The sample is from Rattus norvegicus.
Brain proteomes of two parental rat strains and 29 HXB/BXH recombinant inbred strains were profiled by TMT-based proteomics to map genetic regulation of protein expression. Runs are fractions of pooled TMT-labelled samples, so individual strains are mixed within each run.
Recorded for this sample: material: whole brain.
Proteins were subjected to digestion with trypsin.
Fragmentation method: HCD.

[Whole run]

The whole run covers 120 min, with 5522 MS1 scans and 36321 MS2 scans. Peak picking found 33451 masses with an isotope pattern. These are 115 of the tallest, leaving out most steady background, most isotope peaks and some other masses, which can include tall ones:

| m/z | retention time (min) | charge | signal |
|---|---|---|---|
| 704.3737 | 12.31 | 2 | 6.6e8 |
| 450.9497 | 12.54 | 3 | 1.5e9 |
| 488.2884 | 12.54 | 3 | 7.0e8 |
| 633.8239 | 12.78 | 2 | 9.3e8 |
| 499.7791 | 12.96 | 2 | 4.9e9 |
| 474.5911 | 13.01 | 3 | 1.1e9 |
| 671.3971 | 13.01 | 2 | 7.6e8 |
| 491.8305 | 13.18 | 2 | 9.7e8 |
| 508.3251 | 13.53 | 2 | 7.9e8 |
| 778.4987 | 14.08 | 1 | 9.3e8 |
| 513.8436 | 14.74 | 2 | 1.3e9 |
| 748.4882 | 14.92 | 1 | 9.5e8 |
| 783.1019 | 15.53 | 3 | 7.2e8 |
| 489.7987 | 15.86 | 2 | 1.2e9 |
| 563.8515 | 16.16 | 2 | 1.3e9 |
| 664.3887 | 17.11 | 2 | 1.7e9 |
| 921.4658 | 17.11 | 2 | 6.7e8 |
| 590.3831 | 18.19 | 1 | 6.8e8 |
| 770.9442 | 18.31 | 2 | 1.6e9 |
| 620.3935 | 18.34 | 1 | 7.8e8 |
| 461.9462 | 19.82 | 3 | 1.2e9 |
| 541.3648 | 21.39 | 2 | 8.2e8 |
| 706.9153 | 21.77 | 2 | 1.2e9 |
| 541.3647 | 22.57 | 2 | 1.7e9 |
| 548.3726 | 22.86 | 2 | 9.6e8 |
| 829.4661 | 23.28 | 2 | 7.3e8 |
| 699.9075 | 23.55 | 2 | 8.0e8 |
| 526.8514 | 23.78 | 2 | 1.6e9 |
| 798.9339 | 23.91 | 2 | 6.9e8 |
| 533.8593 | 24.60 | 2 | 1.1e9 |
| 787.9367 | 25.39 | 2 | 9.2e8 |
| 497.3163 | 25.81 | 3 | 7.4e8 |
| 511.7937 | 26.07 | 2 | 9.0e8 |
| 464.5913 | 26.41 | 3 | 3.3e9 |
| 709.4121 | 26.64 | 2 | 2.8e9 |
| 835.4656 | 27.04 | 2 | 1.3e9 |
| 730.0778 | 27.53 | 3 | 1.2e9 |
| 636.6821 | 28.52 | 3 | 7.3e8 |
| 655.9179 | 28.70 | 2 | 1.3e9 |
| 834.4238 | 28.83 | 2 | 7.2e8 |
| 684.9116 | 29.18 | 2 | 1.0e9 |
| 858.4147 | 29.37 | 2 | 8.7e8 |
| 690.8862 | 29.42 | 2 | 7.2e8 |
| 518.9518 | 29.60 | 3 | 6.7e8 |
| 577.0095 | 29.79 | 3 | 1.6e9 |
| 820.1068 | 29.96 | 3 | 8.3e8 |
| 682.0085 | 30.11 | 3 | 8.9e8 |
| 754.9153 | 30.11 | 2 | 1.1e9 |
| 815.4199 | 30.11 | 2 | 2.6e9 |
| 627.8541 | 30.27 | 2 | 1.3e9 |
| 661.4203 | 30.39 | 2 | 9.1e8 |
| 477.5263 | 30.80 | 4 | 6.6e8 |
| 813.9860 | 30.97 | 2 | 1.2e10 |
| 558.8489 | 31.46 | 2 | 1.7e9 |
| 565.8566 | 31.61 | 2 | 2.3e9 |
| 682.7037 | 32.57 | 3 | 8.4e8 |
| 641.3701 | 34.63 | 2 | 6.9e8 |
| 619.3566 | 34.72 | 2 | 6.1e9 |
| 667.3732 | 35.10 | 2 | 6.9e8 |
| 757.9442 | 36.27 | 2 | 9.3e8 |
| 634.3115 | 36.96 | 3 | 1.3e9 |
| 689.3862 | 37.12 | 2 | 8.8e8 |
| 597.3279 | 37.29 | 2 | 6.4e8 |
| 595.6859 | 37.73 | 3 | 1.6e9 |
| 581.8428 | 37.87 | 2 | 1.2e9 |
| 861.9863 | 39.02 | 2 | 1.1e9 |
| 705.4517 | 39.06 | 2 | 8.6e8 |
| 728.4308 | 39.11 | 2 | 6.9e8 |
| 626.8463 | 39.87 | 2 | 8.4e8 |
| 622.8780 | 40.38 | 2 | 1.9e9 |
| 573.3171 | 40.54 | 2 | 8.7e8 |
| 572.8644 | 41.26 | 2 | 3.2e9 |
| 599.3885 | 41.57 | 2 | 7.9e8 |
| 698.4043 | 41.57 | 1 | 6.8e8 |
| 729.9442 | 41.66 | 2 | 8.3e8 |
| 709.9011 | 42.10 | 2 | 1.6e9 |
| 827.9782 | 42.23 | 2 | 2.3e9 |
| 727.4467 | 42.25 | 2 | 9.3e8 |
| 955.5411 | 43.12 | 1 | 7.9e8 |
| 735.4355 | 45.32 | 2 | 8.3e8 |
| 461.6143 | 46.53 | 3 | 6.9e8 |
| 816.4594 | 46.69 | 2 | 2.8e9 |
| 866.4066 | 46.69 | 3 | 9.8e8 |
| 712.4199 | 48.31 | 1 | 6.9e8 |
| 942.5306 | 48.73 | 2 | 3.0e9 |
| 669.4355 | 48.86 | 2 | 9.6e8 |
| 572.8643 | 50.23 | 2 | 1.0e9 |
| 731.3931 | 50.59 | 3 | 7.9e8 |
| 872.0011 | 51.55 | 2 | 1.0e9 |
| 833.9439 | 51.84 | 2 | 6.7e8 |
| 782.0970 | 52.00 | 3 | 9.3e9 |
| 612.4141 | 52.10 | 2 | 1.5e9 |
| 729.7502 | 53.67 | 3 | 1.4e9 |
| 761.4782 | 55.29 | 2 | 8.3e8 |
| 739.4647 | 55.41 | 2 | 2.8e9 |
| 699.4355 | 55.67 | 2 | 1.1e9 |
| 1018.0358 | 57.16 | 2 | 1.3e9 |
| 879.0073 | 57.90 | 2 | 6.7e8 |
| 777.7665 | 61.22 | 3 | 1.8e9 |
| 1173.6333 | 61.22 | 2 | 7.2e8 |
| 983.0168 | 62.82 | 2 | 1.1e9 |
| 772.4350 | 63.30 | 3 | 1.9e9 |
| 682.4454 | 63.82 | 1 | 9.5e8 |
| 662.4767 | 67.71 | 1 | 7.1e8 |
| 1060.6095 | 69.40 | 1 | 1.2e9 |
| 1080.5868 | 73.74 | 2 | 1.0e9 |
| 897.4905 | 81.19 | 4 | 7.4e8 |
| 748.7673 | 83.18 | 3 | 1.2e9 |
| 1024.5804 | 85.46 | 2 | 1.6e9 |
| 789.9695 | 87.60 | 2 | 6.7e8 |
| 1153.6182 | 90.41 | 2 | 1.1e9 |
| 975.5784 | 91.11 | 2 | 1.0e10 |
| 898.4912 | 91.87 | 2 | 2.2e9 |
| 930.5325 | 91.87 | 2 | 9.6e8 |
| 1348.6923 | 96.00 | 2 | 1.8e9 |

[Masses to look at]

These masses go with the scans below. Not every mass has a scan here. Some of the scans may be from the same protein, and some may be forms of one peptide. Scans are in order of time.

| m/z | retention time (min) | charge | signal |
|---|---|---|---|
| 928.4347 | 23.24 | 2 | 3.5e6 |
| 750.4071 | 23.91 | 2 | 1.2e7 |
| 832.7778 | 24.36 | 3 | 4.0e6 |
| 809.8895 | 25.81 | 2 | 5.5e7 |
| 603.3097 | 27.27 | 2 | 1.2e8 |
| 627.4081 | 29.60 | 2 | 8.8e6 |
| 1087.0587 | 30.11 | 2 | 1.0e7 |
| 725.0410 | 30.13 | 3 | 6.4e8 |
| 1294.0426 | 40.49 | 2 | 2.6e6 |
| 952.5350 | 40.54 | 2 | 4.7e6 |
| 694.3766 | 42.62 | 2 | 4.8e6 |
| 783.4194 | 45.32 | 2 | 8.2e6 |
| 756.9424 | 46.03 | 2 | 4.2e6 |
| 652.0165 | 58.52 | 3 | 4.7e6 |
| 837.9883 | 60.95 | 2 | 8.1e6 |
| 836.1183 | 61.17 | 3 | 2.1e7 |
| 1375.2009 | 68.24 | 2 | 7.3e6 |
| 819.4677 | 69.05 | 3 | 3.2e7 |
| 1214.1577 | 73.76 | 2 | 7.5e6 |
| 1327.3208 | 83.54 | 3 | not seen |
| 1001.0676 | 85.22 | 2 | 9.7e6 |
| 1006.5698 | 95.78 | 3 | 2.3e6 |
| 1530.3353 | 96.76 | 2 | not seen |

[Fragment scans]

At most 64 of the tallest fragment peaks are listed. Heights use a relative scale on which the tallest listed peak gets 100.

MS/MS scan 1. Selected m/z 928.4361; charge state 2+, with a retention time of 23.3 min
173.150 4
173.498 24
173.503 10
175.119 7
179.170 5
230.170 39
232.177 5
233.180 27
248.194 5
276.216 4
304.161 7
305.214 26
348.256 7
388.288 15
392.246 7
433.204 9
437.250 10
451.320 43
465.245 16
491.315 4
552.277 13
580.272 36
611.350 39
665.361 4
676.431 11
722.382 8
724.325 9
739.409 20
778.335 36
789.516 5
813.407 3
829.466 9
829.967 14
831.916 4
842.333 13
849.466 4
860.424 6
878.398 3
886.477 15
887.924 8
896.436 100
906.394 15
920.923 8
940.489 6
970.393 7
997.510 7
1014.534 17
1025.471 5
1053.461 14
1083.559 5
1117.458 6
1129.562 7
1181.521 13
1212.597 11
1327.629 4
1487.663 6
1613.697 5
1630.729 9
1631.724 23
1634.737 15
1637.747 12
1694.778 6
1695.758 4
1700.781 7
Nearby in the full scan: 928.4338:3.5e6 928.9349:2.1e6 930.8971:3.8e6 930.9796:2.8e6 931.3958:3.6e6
Interpretation: [TMTpro]-C[Carbamidomethyl]DM[Oxidation]DQFQC[Carbamidomethyl]K[TMTpro]
Reliability: 99%
Identified fragments: 305.214 [intact tag]; 437.250 [a1+]; 451.320 [y1+]; 465.245 [b1+]; 552.277 [a2+]; 580.272 [b2+]; 611.350 [y2+]; 722.382 [y3-NH3+]; 739.409 [y3+]; 778.335 [b4-CH4SO+]; 842.333 [b4+]; 886.477 [y4+]; 896.436 [precursor-CH4SO++]; 906.394 [b5-CH4SO+]; 970.393 [b5+]; 997.510 [y5-NH3+]; 1014.534 [y5+]; 1053.461 [b6-CH4SO+]; 1117.458 [b6+]; 1129.562 [y6+]; 1181.521 [b7-CH4SO+]; 1212.597 [y7-CH4SO+]; 1327.629 [y8-CH4SO+]

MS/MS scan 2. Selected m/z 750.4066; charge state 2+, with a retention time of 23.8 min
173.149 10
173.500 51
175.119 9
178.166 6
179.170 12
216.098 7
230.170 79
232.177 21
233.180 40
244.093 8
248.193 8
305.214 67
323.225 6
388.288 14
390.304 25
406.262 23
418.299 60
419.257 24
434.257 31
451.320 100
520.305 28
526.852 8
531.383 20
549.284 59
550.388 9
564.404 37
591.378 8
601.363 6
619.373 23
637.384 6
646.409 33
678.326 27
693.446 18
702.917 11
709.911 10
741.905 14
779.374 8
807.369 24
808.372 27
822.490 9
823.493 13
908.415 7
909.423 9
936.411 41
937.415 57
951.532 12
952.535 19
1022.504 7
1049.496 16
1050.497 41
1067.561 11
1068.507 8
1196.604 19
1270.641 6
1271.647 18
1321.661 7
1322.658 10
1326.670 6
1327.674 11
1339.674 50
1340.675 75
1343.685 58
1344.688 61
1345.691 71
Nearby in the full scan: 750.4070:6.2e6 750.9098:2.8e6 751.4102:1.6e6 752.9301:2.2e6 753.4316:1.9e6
Interpretation: [TMTpro]-EDEEELK[TMTpro]
Reliability: 99%
Identified fragments: 305.214 [intact tag]; 406.262 [a1+]; 434.257 [b1+]; 451.320 [y1+]; 549.284 [b2+]; 564.404 [y2+]; 678.326 [b3+]; 693.446 [y3+]; 779.374 [a4+]; 807.369 [b4+]; 822.490 [y4+]; 908.415 [a5+]; 936.411 [b5+]; 951.532 [y5+]; 1049.496 [b6+]

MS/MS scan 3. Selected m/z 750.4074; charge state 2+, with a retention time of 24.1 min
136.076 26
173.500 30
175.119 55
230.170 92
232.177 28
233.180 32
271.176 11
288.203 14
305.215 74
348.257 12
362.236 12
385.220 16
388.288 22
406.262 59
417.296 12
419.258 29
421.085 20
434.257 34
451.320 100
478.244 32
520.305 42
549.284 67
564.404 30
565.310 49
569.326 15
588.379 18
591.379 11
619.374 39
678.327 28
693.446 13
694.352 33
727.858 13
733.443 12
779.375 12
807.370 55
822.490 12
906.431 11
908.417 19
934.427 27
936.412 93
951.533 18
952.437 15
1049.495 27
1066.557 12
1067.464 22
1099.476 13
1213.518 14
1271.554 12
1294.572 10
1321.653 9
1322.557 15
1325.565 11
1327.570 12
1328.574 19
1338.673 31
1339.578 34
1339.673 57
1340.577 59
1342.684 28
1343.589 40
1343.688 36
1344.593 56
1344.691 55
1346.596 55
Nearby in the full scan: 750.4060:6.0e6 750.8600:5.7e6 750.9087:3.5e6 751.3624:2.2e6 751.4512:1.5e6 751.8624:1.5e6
The same precursor as scan 2 and at about the same time. Recurring here: scan 2's b4+, b5+, b6+, y1+, y2+, y3+, y4+ and y5+.
Interpretation: [TMTpro]-EDEEELK[TMTpro]
Reliability: 99%
Identified fragments: 305.215 [intact tag]; 406.262 [a1+]; 434.257 [b1+]; 451.320 [y1+]; 549.284 [b2+]; 564.404 [y2+]; 678.327 [b3+]; 693.446 [y3+]; 779.375 [a4+]; 807.370 [b4+]; 822.490 [y4+]; 908.417 [a5+]; 936.412 [b5+]; 951.533 [y5+]; 1049.495 [b6+]; 1066.557 [y6+]

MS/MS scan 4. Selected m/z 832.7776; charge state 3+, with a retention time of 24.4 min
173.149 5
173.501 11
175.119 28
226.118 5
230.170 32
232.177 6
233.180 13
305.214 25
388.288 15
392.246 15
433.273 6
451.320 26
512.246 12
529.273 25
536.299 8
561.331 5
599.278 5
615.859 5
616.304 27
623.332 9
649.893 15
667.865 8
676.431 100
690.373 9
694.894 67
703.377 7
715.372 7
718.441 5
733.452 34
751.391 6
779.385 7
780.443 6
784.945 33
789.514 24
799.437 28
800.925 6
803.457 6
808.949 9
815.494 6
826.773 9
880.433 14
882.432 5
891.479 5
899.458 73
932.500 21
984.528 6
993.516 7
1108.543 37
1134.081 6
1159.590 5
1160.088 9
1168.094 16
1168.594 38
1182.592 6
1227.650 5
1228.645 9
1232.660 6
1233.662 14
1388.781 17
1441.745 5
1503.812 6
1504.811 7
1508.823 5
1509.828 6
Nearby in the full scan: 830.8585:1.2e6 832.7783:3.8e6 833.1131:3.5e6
Interpretation: [TMTpro]-SGSSQELDGK[TMTpro]PSVSPQER
Reliability: 99%
Identified fragments: 175.119 [y1+]; 226.118 [int. PQ]; 305.214 [intact tag]; 392.246 [b1+]; 512.246 [y4-NH3+]; 529.273 [y4+]; 536.299 [b3+]; 599.278 [y5-NH3+]; 616.304 [y5+]; 623.332 [b4+]; 694.894 [y10++]; 715.372 [y6+]; 718.441 [int. LDGK[TMTpro]]; 751.391 [b5+]; 799.437 [b10++]; 808.949 [y12++]; 826.773 [precursor-H2O+++]; 880.433 [b6+]; 882.432 [y8-NH3+]; 891.479 [b12++]; 899.458 [y8+]; 932.500 [b13-NH3++]; 984.528 [b14++]; 993.516 [b7+]; 1108.543 [b8+]; 1388.781 [y10+]; 1503.812 [y11+]; 1504.811 [y11+ iso1]

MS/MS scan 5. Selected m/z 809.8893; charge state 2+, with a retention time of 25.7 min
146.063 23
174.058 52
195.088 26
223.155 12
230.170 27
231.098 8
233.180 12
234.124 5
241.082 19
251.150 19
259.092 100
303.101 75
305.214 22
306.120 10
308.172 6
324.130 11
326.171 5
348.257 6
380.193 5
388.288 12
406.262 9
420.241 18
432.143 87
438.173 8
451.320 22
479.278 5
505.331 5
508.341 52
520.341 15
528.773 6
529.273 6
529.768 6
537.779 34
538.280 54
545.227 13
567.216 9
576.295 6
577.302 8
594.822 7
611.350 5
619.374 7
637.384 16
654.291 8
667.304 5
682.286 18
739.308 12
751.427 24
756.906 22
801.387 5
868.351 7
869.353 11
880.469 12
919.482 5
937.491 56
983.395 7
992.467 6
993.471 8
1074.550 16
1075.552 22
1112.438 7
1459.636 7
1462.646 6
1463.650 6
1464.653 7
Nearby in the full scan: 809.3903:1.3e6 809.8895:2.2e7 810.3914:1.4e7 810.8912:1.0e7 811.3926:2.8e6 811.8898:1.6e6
Interpretation: [Acetyl]-MEELHGENEGK[TMTpro]
Reliability: 99%
Identified fragments: 146.063 [a1+]; 174.058 [b1+]; 195.088 [int. HG]; 223.155 [int. LH-CO]; 231.098 [int. EE-CO]; 241.082 [int. EE-H2O]; 251.150 [int. LH]; 259.092 [int. EE]; 303.101 [b2+]; 305.214 [intact tag]; 306.120 [int. HGE-H2O]; 308.172 [int. LHG]; 324.130 [int. HGE]; 380.193 [int. ELH]; 432.143 [b3+]; 438.173 [int. HGEN]; 451.320 [y1+]; 508.341 [y2+]; 528.773 [y7-H2O++]; 529.273 [y7-H2O++ iso1]; 537.779 [y7++]; 545.227 [b4+]; 619.374 [y3-H2O+]; 637.384 [y3+]; 654.291 [a5+]; 682.286 [b5+]; 739.308 [b6+]; 751.427 [y4+]; 868.351 [b7+]; 880.469 [y5+]; 919.482 [y6-H2O+]; 937.491 [y6+]; 1074.550 [y7+]

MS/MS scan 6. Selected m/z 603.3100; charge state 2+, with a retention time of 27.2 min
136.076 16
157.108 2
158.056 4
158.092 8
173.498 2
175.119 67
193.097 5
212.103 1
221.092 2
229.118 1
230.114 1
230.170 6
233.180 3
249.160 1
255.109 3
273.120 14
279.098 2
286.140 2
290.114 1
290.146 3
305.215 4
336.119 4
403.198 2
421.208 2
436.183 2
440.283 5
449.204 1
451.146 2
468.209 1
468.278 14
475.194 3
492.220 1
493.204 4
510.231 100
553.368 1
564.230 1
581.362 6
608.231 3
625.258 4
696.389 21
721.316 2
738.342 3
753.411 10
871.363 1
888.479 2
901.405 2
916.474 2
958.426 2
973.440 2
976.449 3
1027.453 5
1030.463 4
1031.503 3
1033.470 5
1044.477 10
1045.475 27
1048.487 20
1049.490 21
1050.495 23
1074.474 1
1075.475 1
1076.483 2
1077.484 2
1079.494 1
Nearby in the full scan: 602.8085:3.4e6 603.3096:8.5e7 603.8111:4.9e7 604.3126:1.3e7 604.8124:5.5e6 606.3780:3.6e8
Interpretation: [TMTpro]-YLDGYDR
Reliability: 99%
Identified fragments: 136.076 [imm Y]; 157.108 [y1-H2O+]; 158.092 [y1-NH3+]; 175.119 [y1+]; 193.097 [int. GY-CO]; 221.092 [int. GY]; 229.118 [int. LD]; 273.120 [y2-NH3+]; 279.098 [int. YD]; 286.140 [int. LDG]; 290.146 [y2+]; 305.215 [intact tag]; 336.119 [int. DGY]; 436.183 [y3-NH3+]; 440.283 [a1+]; 449.204 [int. LDGY]; 451.146 [int. DGYD]; 468.278 [b1+]; 492.220 [y4-H2O+]; 493.204 [y4-NH3+]; 510.231 [y4+]; 553.368 [a2+]; 581.362 [b2+]; 608.231 [y5-NH3+]; 625.258 [y5+]; 696.389 [b3+]; 721.316 [y6-NH3+]; 738.342 [y6+]; 753.411 [b4+]; 888.479 [a5+]; 916.474 [b5+]; 1031.503 [b6+]

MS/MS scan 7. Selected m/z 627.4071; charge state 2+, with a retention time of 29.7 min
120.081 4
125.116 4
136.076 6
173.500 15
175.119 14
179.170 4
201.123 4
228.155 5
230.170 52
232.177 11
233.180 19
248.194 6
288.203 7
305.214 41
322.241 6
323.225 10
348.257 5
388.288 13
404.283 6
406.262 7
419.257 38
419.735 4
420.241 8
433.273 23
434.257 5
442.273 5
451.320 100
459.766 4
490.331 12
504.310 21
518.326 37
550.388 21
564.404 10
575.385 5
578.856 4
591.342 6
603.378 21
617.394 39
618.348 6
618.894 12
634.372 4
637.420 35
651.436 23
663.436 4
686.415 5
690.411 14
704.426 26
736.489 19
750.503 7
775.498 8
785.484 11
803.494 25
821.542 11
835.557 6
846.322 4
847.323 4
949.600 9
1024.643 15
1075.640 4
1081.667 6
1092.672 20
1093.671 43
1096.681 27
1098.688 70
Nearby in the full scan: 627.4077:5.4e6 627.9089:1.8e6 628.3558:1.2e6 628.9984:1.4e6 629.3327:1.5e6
Interpretation: [TMTpro]-AGASVLK[TMTpro]
Reliability: 65%
Lower-ranked matches: [TMTpro]-AGASVIK[TMTpro] [20%]
I/L variants: identical fragment masses.
Identified fragments for the leading candidate: 305.214 [intact tag]; 348.257 [a1+]; 433.273 [b2+]; 451.320 [y1+]; 504.310 [b3+]; 564.404 [y2+]; 591.342 [b4+]; 618.894 [precursor-NH3++]; 690.411 [b5+]; 750.503 [y4+]; 775.498 [a6+]; 785.484 [b6-H2O+]; 803.494 [b6+]; 821.542 [y5+]

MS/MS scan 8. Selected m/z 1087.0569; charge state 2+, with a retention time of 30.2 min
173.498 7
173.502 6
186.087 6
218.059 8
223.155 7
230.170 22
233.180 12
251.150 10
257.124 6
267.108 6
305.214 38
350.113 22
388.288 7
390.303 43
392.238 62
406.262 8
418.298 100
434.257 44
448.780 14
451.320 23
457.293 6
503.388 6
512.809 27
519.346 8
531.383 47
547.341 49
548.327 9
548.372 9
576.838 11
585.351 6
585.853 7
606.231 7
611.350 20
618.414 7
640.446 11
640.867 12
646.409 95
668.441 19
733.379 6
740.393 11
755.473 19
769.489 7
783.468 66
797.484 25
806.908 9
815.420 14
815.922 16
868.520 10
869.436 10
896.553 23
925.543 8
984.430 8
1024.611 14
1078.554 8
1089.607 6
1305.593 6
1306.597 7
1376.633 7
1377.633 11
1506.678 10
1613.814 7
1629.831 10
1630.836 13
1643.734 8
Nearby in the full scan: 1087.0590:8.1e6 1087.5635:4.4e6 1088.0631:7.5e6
Interpretation: [TMTpro]-IIHEAGYSEEEC[Carbamidomethyl]K[TMTpro]
Reliability: 99%
Identified fragments: 305.214 [intact tag]; 390.303 [a1+]; 418.298 [b1+]; 451.320 [y1+]; 503.388 [a2+]; 531.383 [b2+]; 611.350 [y2+]; 640.446 [a3+]; 668.441 [b3+]; 740.393 [y3+]; 769.489 [a4+]; 797.484 [b4+]; 868.520 [b5+]; 869.436 [y4+]; 925.543 [b6+]; 1078.554 [precursor-NH3++]; 1305.593 [y8+]; 1306.597 [y8+ iso1]; 1376.633 [y9+]; 1377.633 [y9+ iso1]

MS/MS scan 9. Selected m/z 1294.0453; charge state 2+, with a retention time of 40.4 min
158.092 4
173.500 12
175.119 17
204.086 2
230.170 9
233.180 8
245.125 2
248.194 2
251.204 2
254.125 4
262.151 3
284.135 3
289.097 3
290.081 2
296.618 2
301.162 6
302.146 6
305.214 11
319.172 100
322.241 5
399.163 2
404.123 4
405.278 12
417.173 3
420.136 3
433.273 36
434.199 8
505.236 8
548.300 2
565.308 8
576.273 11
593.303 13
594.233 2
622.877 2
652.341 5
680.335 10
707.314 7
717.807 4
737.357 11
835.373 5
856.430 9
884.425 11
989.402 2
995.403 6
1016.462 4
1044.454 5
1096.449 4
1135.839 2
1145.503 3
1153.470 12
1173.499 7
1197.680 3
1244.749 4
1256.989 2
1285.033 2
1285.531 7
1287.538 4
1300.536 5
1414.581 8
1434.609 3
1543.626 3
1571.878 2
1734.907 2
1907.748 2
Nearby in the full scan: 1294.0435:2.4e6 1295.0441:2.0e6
Interpretation: [TMTpro]-QC[Carbamidomethyl]SGFC[Carbamidomethyl]ENFGTC[Carbamidomethyl]QMAADGSR
Reliability: 99%
Identified fragments: 158.092 [y1-NH3+]; 175.119 [y1+]; 245.125 [y2-NH3+]; 262.151 [y2+]; 289.097 [int. C[Carbamidomethyl]Q]; 290.081 [int. C[Carbamidomethyl]E]; 301.162 [y3-H2O+]; 302.146 [y3-NH3+]; 305.214 [intact tag]; 319.172 [y3+]; 404.123 [int. C[Carbamidomethyl]EN]; 405.278 [a1+]; 417.173 [y4-NH3+]; 420.136 [int. C[Carbamidomethyl]QM]; 433.273 [b1+]; 434.199 [y4+]; 505.236 [y5+]; 565.308 [a2+]; 576.273 [y6+]; 593.303 [b2+]; 652.341 [a3+]; 680.335 [b3+]; 707.314 [y7+]; 737.357 [b4+]; 835.373 [y8+]; 856.430 [a5+]; 884.425 [b5+]; 995.403 [y9+]; 1016.462 [a6+]; 1044.454 [b6+]; 1096.449 [y10+]; 1145.503 [a7+]; 1153.470 [y11+]; 1173.499 [b7+]; 1285.033 [precursor-H2O++]; 1285.531 [precursor-NH3++]; 1287.538 [b8+]; 1300.536 [y12+]; 1414.581 [y13+]; 1434.609 [b9+]; 1543.626 [y14+]; 1907.748 [y17+]

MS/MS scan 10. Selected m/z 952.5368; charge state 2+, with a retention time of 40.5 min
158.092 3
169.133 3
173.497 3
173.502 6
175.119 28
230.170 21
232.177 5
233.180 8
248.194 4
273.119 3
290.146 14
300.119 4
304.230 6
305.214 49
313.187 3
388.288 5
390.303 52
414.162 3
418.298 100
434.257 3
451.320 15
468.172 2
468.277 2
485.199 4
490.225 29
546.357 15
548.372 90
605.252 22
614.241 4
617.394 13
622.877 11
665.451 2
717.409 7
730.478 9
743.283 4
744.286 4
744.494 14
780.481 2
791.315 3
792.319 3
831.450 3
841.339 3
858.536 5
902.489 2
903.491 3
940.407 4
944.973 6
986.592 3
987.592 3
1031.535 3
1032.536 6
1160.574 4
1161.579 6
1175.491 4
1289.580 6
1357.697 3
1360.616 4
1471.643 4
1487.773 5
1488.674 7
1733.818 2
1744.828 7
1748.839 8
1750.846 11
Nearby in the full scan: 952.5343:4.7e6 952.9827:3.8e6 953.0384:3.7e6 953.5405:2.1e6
Interpretation: [TMTpro]-IPSDNAEEPVPK[TMTpro]
Reliability: 99%
Identified fragments: 300.119 [int. PSD]; 305.214 [intact tag]; 390.303 [a1+]; 414.162 [int. PSDN]; 418.298 [b1+]; 451.320 [y1+]; 485.199 [int. PSDNA]; 548.372 [y2+]; 614.241 [int. PSDNAE]; 717.409 [b4+]; 744.494 [y4+]; 831.450 [b5+]; 902.489 [b6+]; 1031.535 [b7+]; 1160.574 [b8+]; 1161.579 [b8+ iso1]
Likely interfering peptide: [TMTpro]-IQALQQQADDAEDR (2+, m/z 952.99): 175.119 [y1+]; 290.146 [y2+]; 490.225 [y4+]; 546.357 [b2+]; 605.252 [y5+]; 617.394 [b3+]; 730.478 [b4+]; 791.315 [y7+]; 858.536 [b5+]; 986.592 [b6+]; 1175.491 [y10+]

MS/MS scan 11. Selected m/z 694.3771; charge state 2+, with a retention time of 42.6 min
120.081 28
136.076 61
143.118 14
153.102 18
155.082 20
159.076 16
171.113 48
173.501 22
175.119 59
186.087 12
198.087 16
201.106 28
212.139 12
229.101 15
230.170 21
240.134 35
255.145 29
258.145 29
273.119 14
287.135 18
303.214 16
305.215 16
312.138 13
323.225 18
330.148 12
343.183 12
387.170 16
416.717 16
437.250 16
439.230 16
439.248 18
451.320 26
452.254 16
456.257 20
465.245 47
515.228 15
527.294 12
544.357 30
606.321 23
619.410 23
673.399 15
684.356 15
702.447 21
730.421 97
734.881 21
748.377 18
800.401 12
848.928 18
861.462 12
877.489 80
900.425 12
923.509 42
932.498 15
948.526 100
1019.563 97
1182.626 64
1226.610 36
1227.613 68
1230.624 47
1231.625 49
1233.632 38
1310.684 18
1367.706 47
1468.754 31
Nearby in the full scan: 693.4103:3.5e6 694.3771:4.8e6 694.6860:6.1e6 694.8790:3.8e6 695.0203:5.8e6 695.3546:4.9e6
Interpretation: [TMTpro]-C[Carbamidomethyl]PWLAPSPR
Reliability: 98%
Identified fragments: 175.119 [y1+]; 255.145 [y2-NH3+]; 305.215 [intact tag]; 437.250 [a1+]; 439.230 [y4-NH3+]; 456.257 [y4+]; 465.245 [b1+]; 527.294 [y5+]; 748.377 [b3+]; 861.462 [b4+]; 923.509 [y8+]; 932.498 [b5+]

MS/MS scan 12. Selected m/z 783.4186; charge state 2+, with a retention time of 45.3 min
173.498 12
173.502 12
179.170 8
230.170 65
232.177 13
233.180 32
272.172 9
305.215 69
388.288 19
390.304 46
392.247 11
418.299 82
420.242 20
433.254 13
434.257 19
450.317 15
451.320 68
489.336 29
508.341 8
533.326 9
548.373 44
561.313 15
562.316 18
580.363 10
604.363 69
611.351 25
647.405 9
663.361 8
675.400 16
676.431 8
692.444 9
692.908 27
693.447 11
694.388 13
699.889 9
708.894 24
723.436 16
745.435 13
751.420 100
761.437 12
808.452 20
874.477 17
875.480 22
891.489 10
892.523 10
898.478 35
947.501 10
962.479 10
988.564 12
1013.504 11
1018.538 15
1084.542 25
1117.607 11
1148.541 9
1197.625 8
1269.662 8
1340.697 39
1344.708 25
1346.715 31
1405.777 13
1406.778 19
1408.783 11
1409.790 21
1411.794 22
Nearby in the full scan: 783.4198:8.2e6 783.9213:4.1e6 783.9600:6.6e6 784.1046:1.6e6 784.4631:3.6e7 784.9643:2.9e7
Interpretation: [TMTpro]-IADFGM[Oxidation]C[Carbamidomethyl]K[TMTpro]
Reliability: 50%
Lower-ranked matches: [TMTpro]-LADFGM[Oxidation]C[Carbamidomethyl]K[TMTpro] [50%]
I/L variants: identical fragment masses.
Identified fragments for the leading candidate: 305.215 [intact tag]; 390.304 [a1+]; 418.299 [b1+]; 451.320 [y1+]; 489.336 [b2+]; 604.363 [b3+]; 611.351 [y2+]; 694.388 [y3-CH4SO+]; 751.420 [precursor-CH4SO++]; 808.452 [b5+]; 891.489 [b6-CH4SO+]; 898.478 [y5-CH4SO+]; 962.479 [y5+]; 1013.504 [y6-CH4SO+]; 1084.542 [y7-CH4SO+]; 1148.541 [y7+]

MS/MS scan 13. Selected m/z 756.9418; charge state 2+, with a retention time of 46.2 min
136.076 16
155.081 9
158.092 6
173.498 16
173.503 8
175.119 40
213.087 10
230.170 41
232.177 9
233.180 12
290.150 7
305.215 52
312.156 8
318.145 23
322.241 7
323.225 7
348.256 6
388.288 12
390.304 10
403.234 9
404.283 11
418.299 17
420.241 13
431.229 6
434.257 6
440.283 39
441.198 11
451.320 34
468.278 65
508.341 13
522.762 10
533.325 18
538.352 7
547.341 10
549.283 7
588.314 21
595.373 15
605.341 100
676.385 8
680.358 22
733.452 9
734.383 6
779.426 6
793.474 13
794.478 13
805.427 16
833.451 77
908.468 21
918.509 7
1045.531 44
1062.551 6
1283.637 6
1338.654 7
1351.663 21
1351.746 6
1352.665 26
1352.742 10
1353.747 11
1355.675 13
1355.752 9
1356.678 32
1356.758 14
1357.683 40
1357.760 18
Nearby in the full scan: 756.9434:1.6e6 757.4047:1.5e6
Interpretation: [TMTpro]-LEEELSGK[TMTpro]
Reliability: 40%
Identified fragments: 305.215 [intact tag]; 390.304 [a1+]; 418.299 [b1+]; 451.320 [y1+]; 508.341 [y2+]; 547.341 [b2+]; 595.373 [y3+]; 676.385 [b3+]; 805.427 [b4+]; 918.509 [b5+]

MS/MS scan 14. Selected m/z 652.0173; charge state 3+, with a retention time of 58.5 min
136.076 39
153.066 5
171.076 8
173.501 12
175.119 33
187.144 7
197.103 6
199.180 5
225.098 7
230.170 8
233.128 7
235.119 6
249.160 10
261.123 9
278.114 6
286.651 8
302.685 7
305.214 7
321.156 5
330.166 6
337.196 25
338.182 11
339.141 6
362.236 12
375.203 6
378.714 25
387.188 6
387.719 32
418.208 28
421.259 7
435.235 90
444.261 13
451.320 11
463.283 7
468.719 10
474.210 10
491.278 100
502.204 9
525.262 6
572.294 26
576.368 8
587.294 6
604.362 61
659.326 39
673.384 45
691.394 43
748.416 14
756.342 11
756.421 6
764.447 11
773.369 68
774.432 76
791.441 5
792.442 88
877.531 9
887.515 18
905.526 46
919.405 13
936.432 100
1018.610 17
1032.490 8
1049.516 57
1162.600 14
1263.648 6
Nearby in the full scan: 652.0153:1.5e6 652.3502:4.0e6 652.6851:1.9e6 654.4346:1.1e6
Interpretation: [TMTpro]-GELSTLLYNSHPYR
Reliability: 99%
Identified fragments: 136.076 [imm Y]; 175.119 [y1+]; 197.103 [int. SH-CO]; 225.098 [int. SH]; 233.128 [int. PY-CO]; 235.119 [int. HP]; 261.123 [int. PY]; 278.114 [int. YN]; 286.651 [y4++]; 305.214 [intact tag]; 321.156 [y2-NH3+]; 330.166 [y5++]; 338.182 [y2+]; 339.141 [int. NSH]; 362.236 [b1+]; 387.188 [y6++]; 418.208 [y3-NH3+]; 435.235 [y3+]; 463.283 [a2+]; 468.719 [y7++]; 491.278 [b2+]; 502.204 [int. YNSH]; 525.262 [y8++]; 572.294 [y4+]; 576.368 [a3+]; 604.362 [b3+]; 659.326 [y5+]; 673.384 [b4-H2O+]; 691.394 [b4+]; 756.342 [y6-NH3+]; 764.447 [a5+]; 773.369 [y6+]; 774.432 [b5-H2O+]; 792.442 [b5+]; 877.531 [a6+]; 887.515 [b6-H2O+]; 905.526 [b6+]; 919.405 [y7-NH3+]; 936.432 [y7+]; 1018.610 [b7+]; 1032.490 [y8-NH3+]; 1049.516 [y8+]; 1162.600 [y9+]; 1263.648 [y10+]

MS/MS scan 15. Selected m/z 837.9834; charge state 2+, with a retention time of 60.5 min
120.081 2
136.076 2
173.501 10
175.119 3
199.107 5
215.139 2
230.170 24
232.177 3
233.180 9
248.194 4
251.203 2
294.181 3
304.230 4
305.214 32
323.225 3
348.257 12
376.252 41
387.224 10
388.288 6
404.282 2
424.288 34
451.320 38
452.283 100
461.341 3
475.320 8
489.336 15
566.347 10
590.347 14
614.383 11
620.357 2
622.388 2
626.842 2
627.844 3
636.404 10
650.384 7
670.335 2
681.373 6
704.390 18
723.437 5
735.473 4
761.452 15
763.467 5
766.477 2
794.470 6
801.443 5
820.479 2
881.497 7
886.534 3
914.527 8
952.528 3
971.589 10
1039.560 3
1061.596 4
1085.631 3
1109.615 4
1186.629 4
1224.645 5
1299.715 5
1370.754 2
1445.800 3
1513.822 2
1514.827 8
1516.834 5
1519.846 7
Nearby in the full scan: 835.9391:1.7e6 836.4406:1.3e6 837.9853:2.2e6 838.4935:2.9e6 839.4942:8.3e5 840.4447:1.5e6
Interpretation: [TMTpro]-AIFSASIDDK[TMTpro]
Reliability: 99%
Identified fragments: 120.081 [imm F]; 305.214 [intact tag]; 348.257 [a1+]; 376.252 [b1+]; 451.320 [y1+]; 461.341 [a2+]; 489.336 [b2+]; 566.347 [y2+]; 636.404 [b3+]; 681.373 [y3+]; 723.437 [b4+]; 766.477 [a5+]; 794.470 [b5+]; 881.497 [b6+]; 952.528 [y6+]; 1039.560 [y7+]; 1109.615 [b8+]; 1186.629 [y8+]; 1224.645 [b9+]; 1299.715 [y9+]

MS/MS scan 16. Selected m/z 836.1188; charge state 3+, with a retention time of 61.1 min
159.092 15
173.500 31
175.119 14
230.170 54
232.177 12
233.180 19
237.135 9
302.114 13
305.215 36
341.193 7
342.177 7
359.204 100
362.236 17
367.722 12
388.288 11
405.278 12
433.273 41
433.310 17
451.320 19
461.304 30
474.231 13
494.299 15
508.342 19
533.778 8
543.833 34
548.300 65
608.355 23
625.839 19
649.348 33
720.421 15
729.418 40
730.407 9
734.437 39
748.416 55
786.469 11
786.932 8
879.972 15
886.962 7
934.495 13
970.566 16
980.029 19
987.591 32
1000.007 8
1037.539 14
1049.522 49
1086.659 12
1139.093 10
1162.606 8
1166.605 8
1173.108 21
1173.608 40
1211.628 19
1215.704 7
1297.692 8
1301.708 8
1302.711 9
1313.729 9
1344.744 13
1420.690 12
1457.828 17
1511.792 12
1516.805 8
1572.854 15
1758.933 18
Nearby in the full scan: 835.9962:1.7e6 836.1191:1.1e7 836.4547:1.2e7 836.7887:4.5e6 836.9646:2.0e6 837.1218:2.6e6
Interpretation: [TMTpro]-QDTVWDIEEVPRPEGK[TMTpro]
Reliability: 99%
Identified fragments: 159.092 [imm W]; 302.114 [int. WD]; 305.215 [intact tag]; 367.722 [y4++]; 405.278 [a1+]; 433.273 [b1+]; 433.310 [y1-H2O+]; 451.320 [y1+]; 494.299 [y6++]; 508.342 [y2+]; 543.833 [y7++]; 548.300 [b2+]; 608.355 [y8++]; 649.348 [b3+]; 720.421 [a4+]; 729.418 [y10++]; 730.407 [b4-H2O+]; 734.437 [y4+]; 748.416 [b4+]; 786.932 [y11++]; 879.972 [y12++]; 886.962 [b12++]; 934.495 [b5+]; 970.566 [y6-NH3+]; 980.029 [y14++]; 987.591 [y6+]; 1000.007 [b14++]; 1037.539 [y15++]; 1049.522 [b6+]; 1086.659 [y7+]; 1162.606 [b7+]; 1215.704 [y8+]; 1344.744 [y9+]; 1420.690 [b9+]; 1457.828 [y10+]; 1572.854 [y11+]; 1758.933 [y12+]

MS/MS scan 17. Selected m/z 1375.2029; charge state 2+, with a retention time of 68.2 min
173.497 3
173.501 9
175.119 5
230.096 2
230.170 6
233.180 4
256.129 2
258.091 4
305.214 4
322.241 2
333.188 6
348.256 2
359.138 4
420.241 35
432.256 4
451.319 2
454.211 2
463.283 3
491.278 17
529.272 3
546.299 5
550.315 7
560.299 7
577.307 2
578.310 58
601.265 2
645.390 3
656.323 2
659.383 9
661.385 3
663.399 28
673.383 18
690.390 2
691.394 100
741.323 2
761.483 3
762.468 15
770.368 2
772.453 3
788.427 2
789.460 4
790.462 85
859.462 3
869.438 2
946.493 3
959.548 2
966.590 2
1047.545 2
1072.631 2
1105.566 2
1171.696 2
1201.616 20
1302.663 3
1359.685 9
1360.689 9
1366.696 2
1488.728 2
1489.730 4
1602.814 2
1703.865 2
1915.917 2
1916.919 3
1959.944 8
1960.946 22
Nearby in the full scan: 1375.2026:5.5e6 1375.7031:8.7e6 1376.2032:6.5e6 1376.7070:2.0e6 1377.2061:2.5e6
Interpretation: [TMTpro]-DASLVPC[Carbamidomethyl]TLEGTPGTSAELNVGTR
Reliability: 99%
Identified fragments: 175.119 [y1+]; 230.096 [int. PC[Carbamidomethyl]-CO]; 256.129 [int. GTP]; 258.091 [int. PC[Carbamidomethyl]]; 305.214 [intact tag]; 333.188 [y3+]; 359.138 [int. PC[Carbamidomethyl]T]; 420.241 [b1+]; 432.256 [y4+]; 463.283 [a2+]; 491.278 [b2+]; 529.272 [y5-NH3+]; 546.299 [y5+]; 550.315 [a3+]; 560.299 [b3-H2O+]; 578.310 [b3+]; 601.265 [int. PC[Carbamidomethyl]TLE]; 659.383 [y6+]; 663.399 [a4+]; 673.383 [b4-H2O+]; 691.394 [b4+]; 762.468 [a5+]; 772.453 [b5-H2O+]; 788.427 [y7+]; 790.462 [b5+]; 859.462 [y8+]; 946.493 [y9+]; 1047.545 [b7+]; 1201.616 [y12+]; 1302.663 [y13+]; 1359.685 [y14+]; 1360.689 [y14+ iso1]; 1366.696 [precursor-NH3++]; 1488.728 [y15+]; 1489.730 [y15+ iso1]; 1959.944 [y19+]

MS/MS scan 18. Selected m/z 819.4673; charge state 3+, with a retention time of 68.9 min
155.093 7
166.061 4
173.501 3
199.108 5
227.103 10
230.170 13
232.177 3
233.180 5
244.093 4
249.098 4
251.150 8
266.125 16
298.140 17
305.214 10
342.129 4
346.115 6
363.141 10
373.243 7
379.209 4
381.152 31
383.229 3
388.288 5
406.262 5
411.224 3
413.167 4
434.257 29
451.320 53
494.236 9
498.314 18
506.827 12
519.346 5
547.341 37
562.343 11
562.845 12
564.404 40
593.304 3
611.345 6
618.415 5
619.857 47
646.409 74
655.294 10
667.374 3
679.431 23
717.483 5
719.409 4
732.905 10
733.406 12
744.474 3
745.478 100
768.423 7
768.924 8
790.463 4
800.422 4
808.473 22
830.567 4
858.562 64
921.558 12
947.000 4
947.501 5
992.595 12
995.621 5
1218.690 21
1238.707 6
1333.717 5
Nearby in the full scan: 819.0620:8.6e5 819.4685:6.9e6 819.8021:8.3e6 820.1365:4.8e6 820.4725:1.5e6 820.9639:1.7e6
Interpretation: [TMTpro]-EIVVIHQDPEALEDIK[TMTpro]
Reliability: 99%
Identified fragments: 199.108 [int. PE-CO]; 227.103 [int. PE]; 244.093 [int. QD]; 251.150 [int. IH]; 266.125 [int. HQ]; 298.140 [int. PEA]; 305.214 [intact tag]; 342.129 [int. DPE]; 379.209 [int. IHQ]; 381.152 [int. HQD]; 406.262 [a1+]; 411.224 [int. PEAL]; 413.167 [int. DPEA]; 434.257 [b1+]; 451.320 [y1+]; 494.236 [int. IHQD]; 498.314 [b6++]; 519.346 [a2+]; 547.341 [b2+]; 562.343 [b7++]; 562.845 [b7++ iso1]; 564.404 [y2+]; 611.345 [b8-NH3++]; 618.415 [a3+]; 619.857 [b8++]; 646.409 [b3+]; 655.294 [int. PEALED]; 679.431 [y3+]; 717.483 [a4+]; 732.905 [b10++]; 733.406 [b10++ iso1]; 745.478 [b4+]; 768.423 [b11++]; 768.924 [b11++ iso1]; 790.463 [y4-H2O+]; 808.473 [y4+]; 830.567 [a5+]; 858.562 [b5+]; 921.558 [y5+]; 947.000 [b14++]; 947.501 [b14++ iso1]; 992.595 [y6+]; 995.621 [b6+]; 1218.690 [y8+]; 1238.707 [b8+]; 1333.717 [y9+]

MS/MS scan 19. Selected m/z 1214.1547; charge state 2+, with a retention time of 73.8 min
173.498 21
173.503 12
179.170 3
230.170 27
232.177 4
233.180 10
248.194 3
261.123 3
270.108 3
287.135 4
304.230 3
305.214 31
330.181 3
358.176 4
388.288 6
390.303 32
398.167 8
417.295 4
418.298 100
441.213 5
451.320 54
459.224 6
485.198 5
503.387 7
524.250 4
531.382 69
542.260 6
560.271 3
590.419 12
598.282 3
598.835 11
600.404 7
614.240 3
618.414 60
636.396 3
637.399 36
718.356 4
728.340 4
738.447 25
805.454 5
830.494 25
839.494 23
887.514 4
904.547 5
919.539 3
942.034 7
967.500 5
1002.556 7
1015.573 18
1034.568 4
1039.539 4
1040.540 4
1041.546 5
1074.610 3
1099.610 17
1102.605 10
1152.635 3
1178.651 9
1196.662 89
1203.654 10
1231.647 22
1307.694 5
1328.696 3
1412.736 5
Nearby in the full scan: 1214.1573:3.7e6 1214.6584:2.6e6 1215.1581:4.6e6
Interpretation: [TMTpro]-LLSPDGQSEPPYTTWK[TMTpro]
Reliability: 99%
Identified fragments: 261.123 [int. PY]; 270.108 [int. PDG]; 305.214 [intact tag]; 358.176 [int. PPY]; 390.303 [a1+]; 398.167 [int. PDGQ]; 418.298 [b1+]; 451.320 [y1+]; 459.224 [int. PPYT]; 485.198 [int. PDGQS]; 503.387 [a2+]; 531.382 [b2+]; 560.271 [int. PPYTT]; 590.419 [a3+]; 600.404 [b3-H2O+]; 614.240 [int. PDGQSE]; 618.414 [b3+]; 637.399 [y2+]; 738.447 [y3+]; 830.494 [b5+]; 839.494 [y4+]; 887.514 [b6+]; 1002.556 [y5+]; 1015.573 [b7+]; 1074.610 [a8+]; 1099.610 [y6+]; 1102.605 [b8+]; 1178.651 [y7-H2O+]; 1196.662 [y7+]; 1203.654 [a9+]; 1231.647 [b9+]; 1307.694 [y8-H2O+]; 1328.696 [b10+]; 1412.736 [y9+]

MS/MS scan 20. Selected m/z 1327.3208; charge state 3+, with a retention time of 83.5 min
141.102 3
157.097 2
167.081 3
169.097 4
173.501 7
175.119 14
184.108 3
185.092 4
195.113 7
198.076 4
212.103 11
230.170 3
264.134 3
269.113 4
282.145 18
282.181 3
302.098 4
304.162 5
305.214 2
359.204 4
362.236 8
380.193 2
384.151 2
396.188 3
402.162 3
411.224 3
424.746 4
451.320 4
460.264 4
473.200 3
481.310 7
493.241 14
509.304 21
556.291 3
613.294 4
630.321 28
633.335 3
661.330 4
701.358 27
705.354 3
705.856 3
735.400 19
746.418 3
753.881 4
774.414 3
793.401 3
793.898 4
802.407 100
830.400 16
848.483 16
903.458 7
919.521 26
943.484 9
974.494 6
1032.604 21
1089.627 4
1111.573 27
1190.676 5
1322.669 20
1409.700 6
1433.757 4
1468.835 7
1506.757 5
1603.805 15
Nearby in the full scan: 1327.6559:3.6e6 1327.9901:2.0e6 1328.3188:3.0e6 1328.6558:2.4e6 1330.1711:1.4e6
Interpretation: [TMTpro]-GFPELALGTQDAGSEGAADDVAPPSPNPALEAPTQER
Reliability: 99%
Identified fragments: 141.102 [int. AP-CO]; 157.097 [int. PS-CO]; 167.081 [int. PS-H2O]; 169.097 [int. AP]; 175.119 [y1+]; 184.108 [int. PN-CO]; 185.092 [int. PS]; 195.113 [int. PP]; 212.103 [int. PN]; 264.134 [int. PPS-H2O]; 282.145 [int. PPS]; 282.181 [int. PAL]; 302.098 [int. ADD]; 304.162 [y2+]; 305.214 [intact tag]; 362.236 [b1+]; 380.193 [int. PNPA]; 396.188 [int. PSPN]; 402.162 [int. GTQD]; 411.224 [int. PELA]; 481.310 [a2+]; 493.241 [int. PPSPN]; 509.304 [b2+]; 556.291 [y10++]; 613.294 [y5-NH3+]; 630.321 [y5+]; 701.358 [y6+]; 705.354 [y13++]; 705.856 [y13++ iso1]; 735.400 [b4+]; 753.881 [y14++]; 793.401 [y15-H2O++]; 793.898 [y15-NH3++]; 802.407 [y15++]; 830.400 [y7+]; 848.483 [b5+]; 919.521 [b6+]; 943.484 [y8+]; 1032.604 [b7+]; 1089.627 [b8+]; 1111.573 [y10+]; 1190.676 [b9+]; 1322.669 [y12+]; 1409.700 [y13+]; 1433.757 [b11+]; 1506.757 [y14+]; 1603.805 [y15+]

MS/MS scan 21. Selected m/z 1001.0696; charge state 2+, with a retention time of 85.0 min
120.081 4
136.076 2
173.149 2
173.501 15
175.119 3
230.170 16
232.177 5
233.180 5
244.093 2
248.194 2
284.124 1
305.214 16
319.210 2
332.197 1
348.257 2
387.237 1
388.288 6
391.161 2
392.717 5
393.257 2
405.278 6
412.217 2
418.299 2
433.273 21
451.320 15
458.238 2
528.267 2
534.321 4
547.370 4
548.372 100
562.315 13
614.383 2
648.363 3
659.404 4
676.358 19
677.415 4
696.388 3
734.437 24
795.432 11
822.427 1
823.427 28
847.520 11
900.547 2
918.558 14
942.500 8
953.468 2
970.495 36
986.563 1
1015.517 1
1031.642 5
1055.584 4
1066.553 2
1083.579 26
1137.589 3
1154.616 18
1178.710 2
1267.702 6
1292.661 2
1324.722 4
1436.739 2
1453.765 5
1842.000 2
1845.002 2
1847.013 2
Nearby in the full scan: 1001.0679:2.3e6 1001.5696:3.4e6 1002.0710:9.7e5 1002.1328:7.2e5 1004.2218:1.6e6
Interpretation: [TMTpro]-QENFFIALGEPK[TMTpro]
Reliability: 99%
Identified fragments: 120.081 [imm F]; 244.093 [int. EN]; 284.124 [int. GEP]; 305.214 [intact tag]; 332.197 [int. FIA]; 391.161 [int. ENF]; 405.278 [a1+]; 433.273 [b1+]; 451.320 [y1+]; 534.321 [a2+]; 548.372 [y2+]; 562.315 [b2+]; 648.363 [a3+]; 659.404 [y3-H2O+]; 676.358 [b3+]; 677.415 [y3+]; 734.437 [y4+]; 795.432 [a4+]; 823.427 [b4+]; 847.520 [y5+]; 900.547 [y6-H2O+]; 918.558 [y6+]; 942.500 [a5+]; 953.468 [b5-NH3+]; 970.495 [b5+]; 1031.642 [y7+]; 1055.584 [a6+]; 1066.553 [b6-NH3+]; 1083.579 [b6+]; 1137.589 [b7-NH3+]; 1154.616 [b7+]; 1178.710 [y8+]; 1267.702 [b8+]; 1324.722 [b9+]; 1436.739 [b10-NH3+]; 1453.765 [b10+]

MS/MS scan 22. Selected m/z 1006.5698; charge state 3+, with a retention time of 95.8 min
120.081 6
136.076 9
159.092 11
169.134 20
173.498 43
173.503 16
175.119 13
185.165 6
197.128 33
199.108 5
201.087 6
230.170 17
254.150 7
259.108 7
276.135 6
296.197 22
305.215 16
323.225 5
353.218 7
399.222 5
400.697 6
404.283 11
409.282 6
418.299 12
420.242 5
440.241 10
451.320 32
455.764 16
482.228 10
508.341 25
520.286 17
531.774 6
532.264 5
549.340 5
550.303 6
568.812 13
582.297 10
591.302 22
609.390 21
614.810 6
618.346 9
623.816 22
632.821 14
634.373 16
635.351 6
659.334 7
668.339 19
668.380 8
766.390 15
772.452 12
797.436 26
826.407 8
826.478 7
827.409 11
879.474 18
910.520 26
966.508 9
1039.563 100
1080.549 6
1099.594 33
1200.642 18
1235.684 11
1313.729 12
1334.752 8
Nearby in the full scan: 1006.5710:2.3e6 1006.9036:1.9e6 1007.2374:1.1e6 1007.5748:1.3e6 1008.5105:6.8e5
Interpretation: [TMTpro]-VTEYLEPVVLGTVITPTEYTGK[TMTpro]
Reliability: 99%
Identified fragments: 136.076 [imm Y]; 169.134 [int. PV-CO]; 197.128 [int. PV]; 199.108 [int. TP]; 296.197 [int. PVV]; 305.215 [intact tag]; 404.283 [b1+]; 409.282 [int. PVVL]; 451.320 [y1+]; 508.341 [y2+]; 550.303 [y7++]; 609.390 [y3+]; 634.373 [b3+]; 772.452 [y4+]; 797.436 [b4+]; 910.520 [b5+]; 1039.563 [b6+]; 1099.594 [y7+]; 1200.642 [y8+]; 1235.684 [b8+]; 1313.729 [y9+]; 1334.752 [b9+]

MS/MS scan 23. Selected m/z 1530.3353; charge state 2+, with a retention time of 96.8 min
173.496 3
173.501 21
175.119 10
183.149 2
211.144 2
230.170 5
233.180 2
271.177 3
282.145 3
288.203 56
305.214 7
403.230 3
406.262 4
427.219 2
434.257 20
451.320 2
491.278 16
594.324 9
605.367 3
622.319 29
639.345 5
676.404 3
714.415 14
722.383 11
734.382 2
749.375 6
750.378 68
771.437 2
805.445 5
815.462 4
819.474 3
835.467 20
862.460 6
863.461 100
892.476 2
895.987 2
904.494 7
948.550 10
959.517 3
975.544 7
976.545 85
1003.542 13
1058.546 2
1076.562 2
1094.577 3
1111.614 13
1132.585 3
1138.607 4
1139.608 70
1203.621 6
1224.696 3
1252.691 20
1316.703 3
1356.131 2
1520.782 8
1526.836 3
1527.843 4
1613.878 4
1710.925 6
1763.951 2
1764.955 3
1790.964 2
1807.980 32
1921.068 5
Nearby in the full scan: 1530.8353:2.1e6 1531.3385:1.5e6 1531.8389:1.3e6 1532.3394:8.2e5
Interpretation: [TMTpro]-EGMQLIYLPPSPLLAESTTPITDIR
Reliability: 99%
Identified fragments: 175.119 [y1+]; 183.149 [int. LP-CO]; 211.144 [int. LP]; 271.177 [y2-NH3+]; 282.145 [int. PPS]; 288.203 [y2+]; 305.214 [intact tag]; 403.230 [y3+]; 406.262 [a1+]; 427.219 [int. PITD]; 434.257 [b1+]; 491.278 [b2+]; 594.324 [a3+]; 605.367 [int. PPSPLL]; 622.319 [b3+]; 714.415 [y6+]; 722.383 [a4+]; 750.378 [b4+]; 815.462 [y7+]; 835.467 [a5+]; 863.461 [b5+]; 895.987 [y17-NH3++]; 904.494 [y17++]; 948.550 [a6+]; 959.517 [b6-NH3+]; 976.545 [b6+]; 1003.542 [y9+]; 1111.614 [a7+]; 1132.585 [y10+]; 1139.608 [b7+]; 1203.621 [y11+]; 1224.696 [a8+]; 1252.691 [b8+]; 1316.703 [y12+]; 1526.836 [y14+]; 1527.843 [y14+ iso1]; 1613.878 [y15+]; 1710.925 [y16+]; 1790.964 [y17-NH3+]; 1807.980 [y17+]; 1921.068 [y18+]

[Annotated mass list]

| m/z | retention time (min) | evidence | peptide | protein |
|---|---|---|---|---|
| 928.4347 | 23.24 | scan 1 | [TMTpro]-C[Carbamidomethyl]DM[Oxidation]DQFQC[Carbamidomethyl]K[TMTpro] | Lrp1 |
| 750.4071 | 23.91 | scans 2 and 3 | [TMTpro]-EDEEELK[TMTpro] | Sh3bp1 |
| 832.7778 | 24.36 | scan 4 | [TMTpro]-SGSSQELDGK[TMTpro]PSVSPQER | Srrm2 |
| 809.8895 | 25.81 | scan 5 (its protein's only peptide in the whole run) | [Acetyl]-MEELHGENEGK[TMTpro] | Tceal6 (rests on one peptide) |
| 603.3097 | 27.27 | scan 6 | [TMTpro]-YLDGYDR | Anp32a (or a close relative) |
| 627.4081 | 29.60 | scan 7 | [TMTpro]-AGASVLK[TMTpro] (uncertain) | Sh3bp1, if the peptide is right |
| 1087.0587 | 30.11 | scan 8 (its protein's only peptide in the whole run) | [TMTpro]-IIHEAGYSEEEC[Carbamidomethyl]K[TMTpro] | Gnai1 (rests on one peptide) |
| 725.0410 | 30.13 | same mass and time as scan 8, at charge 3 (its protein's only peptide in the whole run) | [TMTpro]-IIHEAGYSEEEC[Carbamidomethyl]K[TMTpro] | Gnai1 (rests on one peptide) |
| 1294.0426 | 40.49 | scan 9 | [TMTpro]-QC[Carbamidomethyl]SGFC[Carbamidomethyl]ENFGTC[Carbamidomethyl]QMAADGSR | Lrp1 |
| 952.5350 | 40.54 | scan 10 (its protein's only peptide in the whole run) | [TMTpro]-IPSDNAEEPVPK[TMTpro] | Adnp (rests on one peptide) |
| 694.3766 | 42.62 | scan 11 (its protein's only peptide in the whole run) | [TMTpro]-C[Carbamidomethyl]PWLAPSPR | Hsdl1 (rests on one peptide) |
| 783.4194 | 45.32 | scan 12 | [TMTpro]-IADFGM[Oxidation]C[Carbamidomethyl]K[TMTpro] (I or L uncertain) | Prkce (or a close relative) |
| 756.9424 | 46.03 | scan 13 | [TMTpro]-LEEELSGK[TMTpro] (only a guess) | Nup85, if the peptide is right |
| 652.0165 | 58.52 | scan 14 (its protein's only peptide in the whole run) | [TMTpro]-GELSTLLYNSHPYR | Pigt (rests on one peptide) |
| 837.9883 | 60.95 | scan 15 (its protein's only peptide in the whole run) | [TMTpro]-AIFSASIDDK[TMTpro] | Vldlr (rests on one peptide) |
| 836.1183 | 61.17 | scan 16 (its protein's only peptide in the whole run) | [TMTpro]-QDTVWDIEEVPRPEGK[TMTpro] | Tnrc6b (rests on one peptide) |
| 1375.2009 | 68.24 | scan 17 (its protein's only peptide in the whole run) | [TMTpro]-DASLVPC[Carbamidomethyl]TLEGTPGTSAELNVGTR | Rell2 (rests on one peptide) |
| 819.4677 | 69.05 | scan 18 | [TMTpro]-EIVVIHQDPEALEDIK[TMTpro] | Iars1 |
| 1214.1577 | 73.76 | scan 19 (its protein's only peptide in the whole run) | [TMTpro]-LLSPDGQSEPPYTTWK[TMTpro] | Noct (rests on one peptide) |
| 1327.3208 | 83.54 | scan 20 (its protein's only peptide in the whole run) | [TMTpro]-GFPELALGTQDAGSEGAADDVAPPSPNPALEAPTQER | Plch2 (rests on one peptide) |
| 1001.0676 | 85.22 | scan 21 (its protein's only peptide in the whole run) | [TMTpro]-QENFFIALGEPK[TMTpro] | Slc8a3 (rests on one peptide) |
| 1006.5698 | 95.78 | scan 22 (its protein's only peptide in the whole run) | [TMTpro]-VTEYLEPVVLGTVITPTEYTGK[TMTpro] | Guf1 (rests on one peptide) |
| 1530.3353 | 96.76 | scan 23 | [TMTpro]-EGMQLIYLPPSPLLAESTTPITDIR | Nrdc |

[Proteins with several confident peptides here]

- Scans 1 and 9: 2 peptides of Prolow-density lipoprotein receptor-related protein 1 (Lrp1, G3V928). These scans cover residues 3614-3622 and 4308-4327 of its 4545 residues.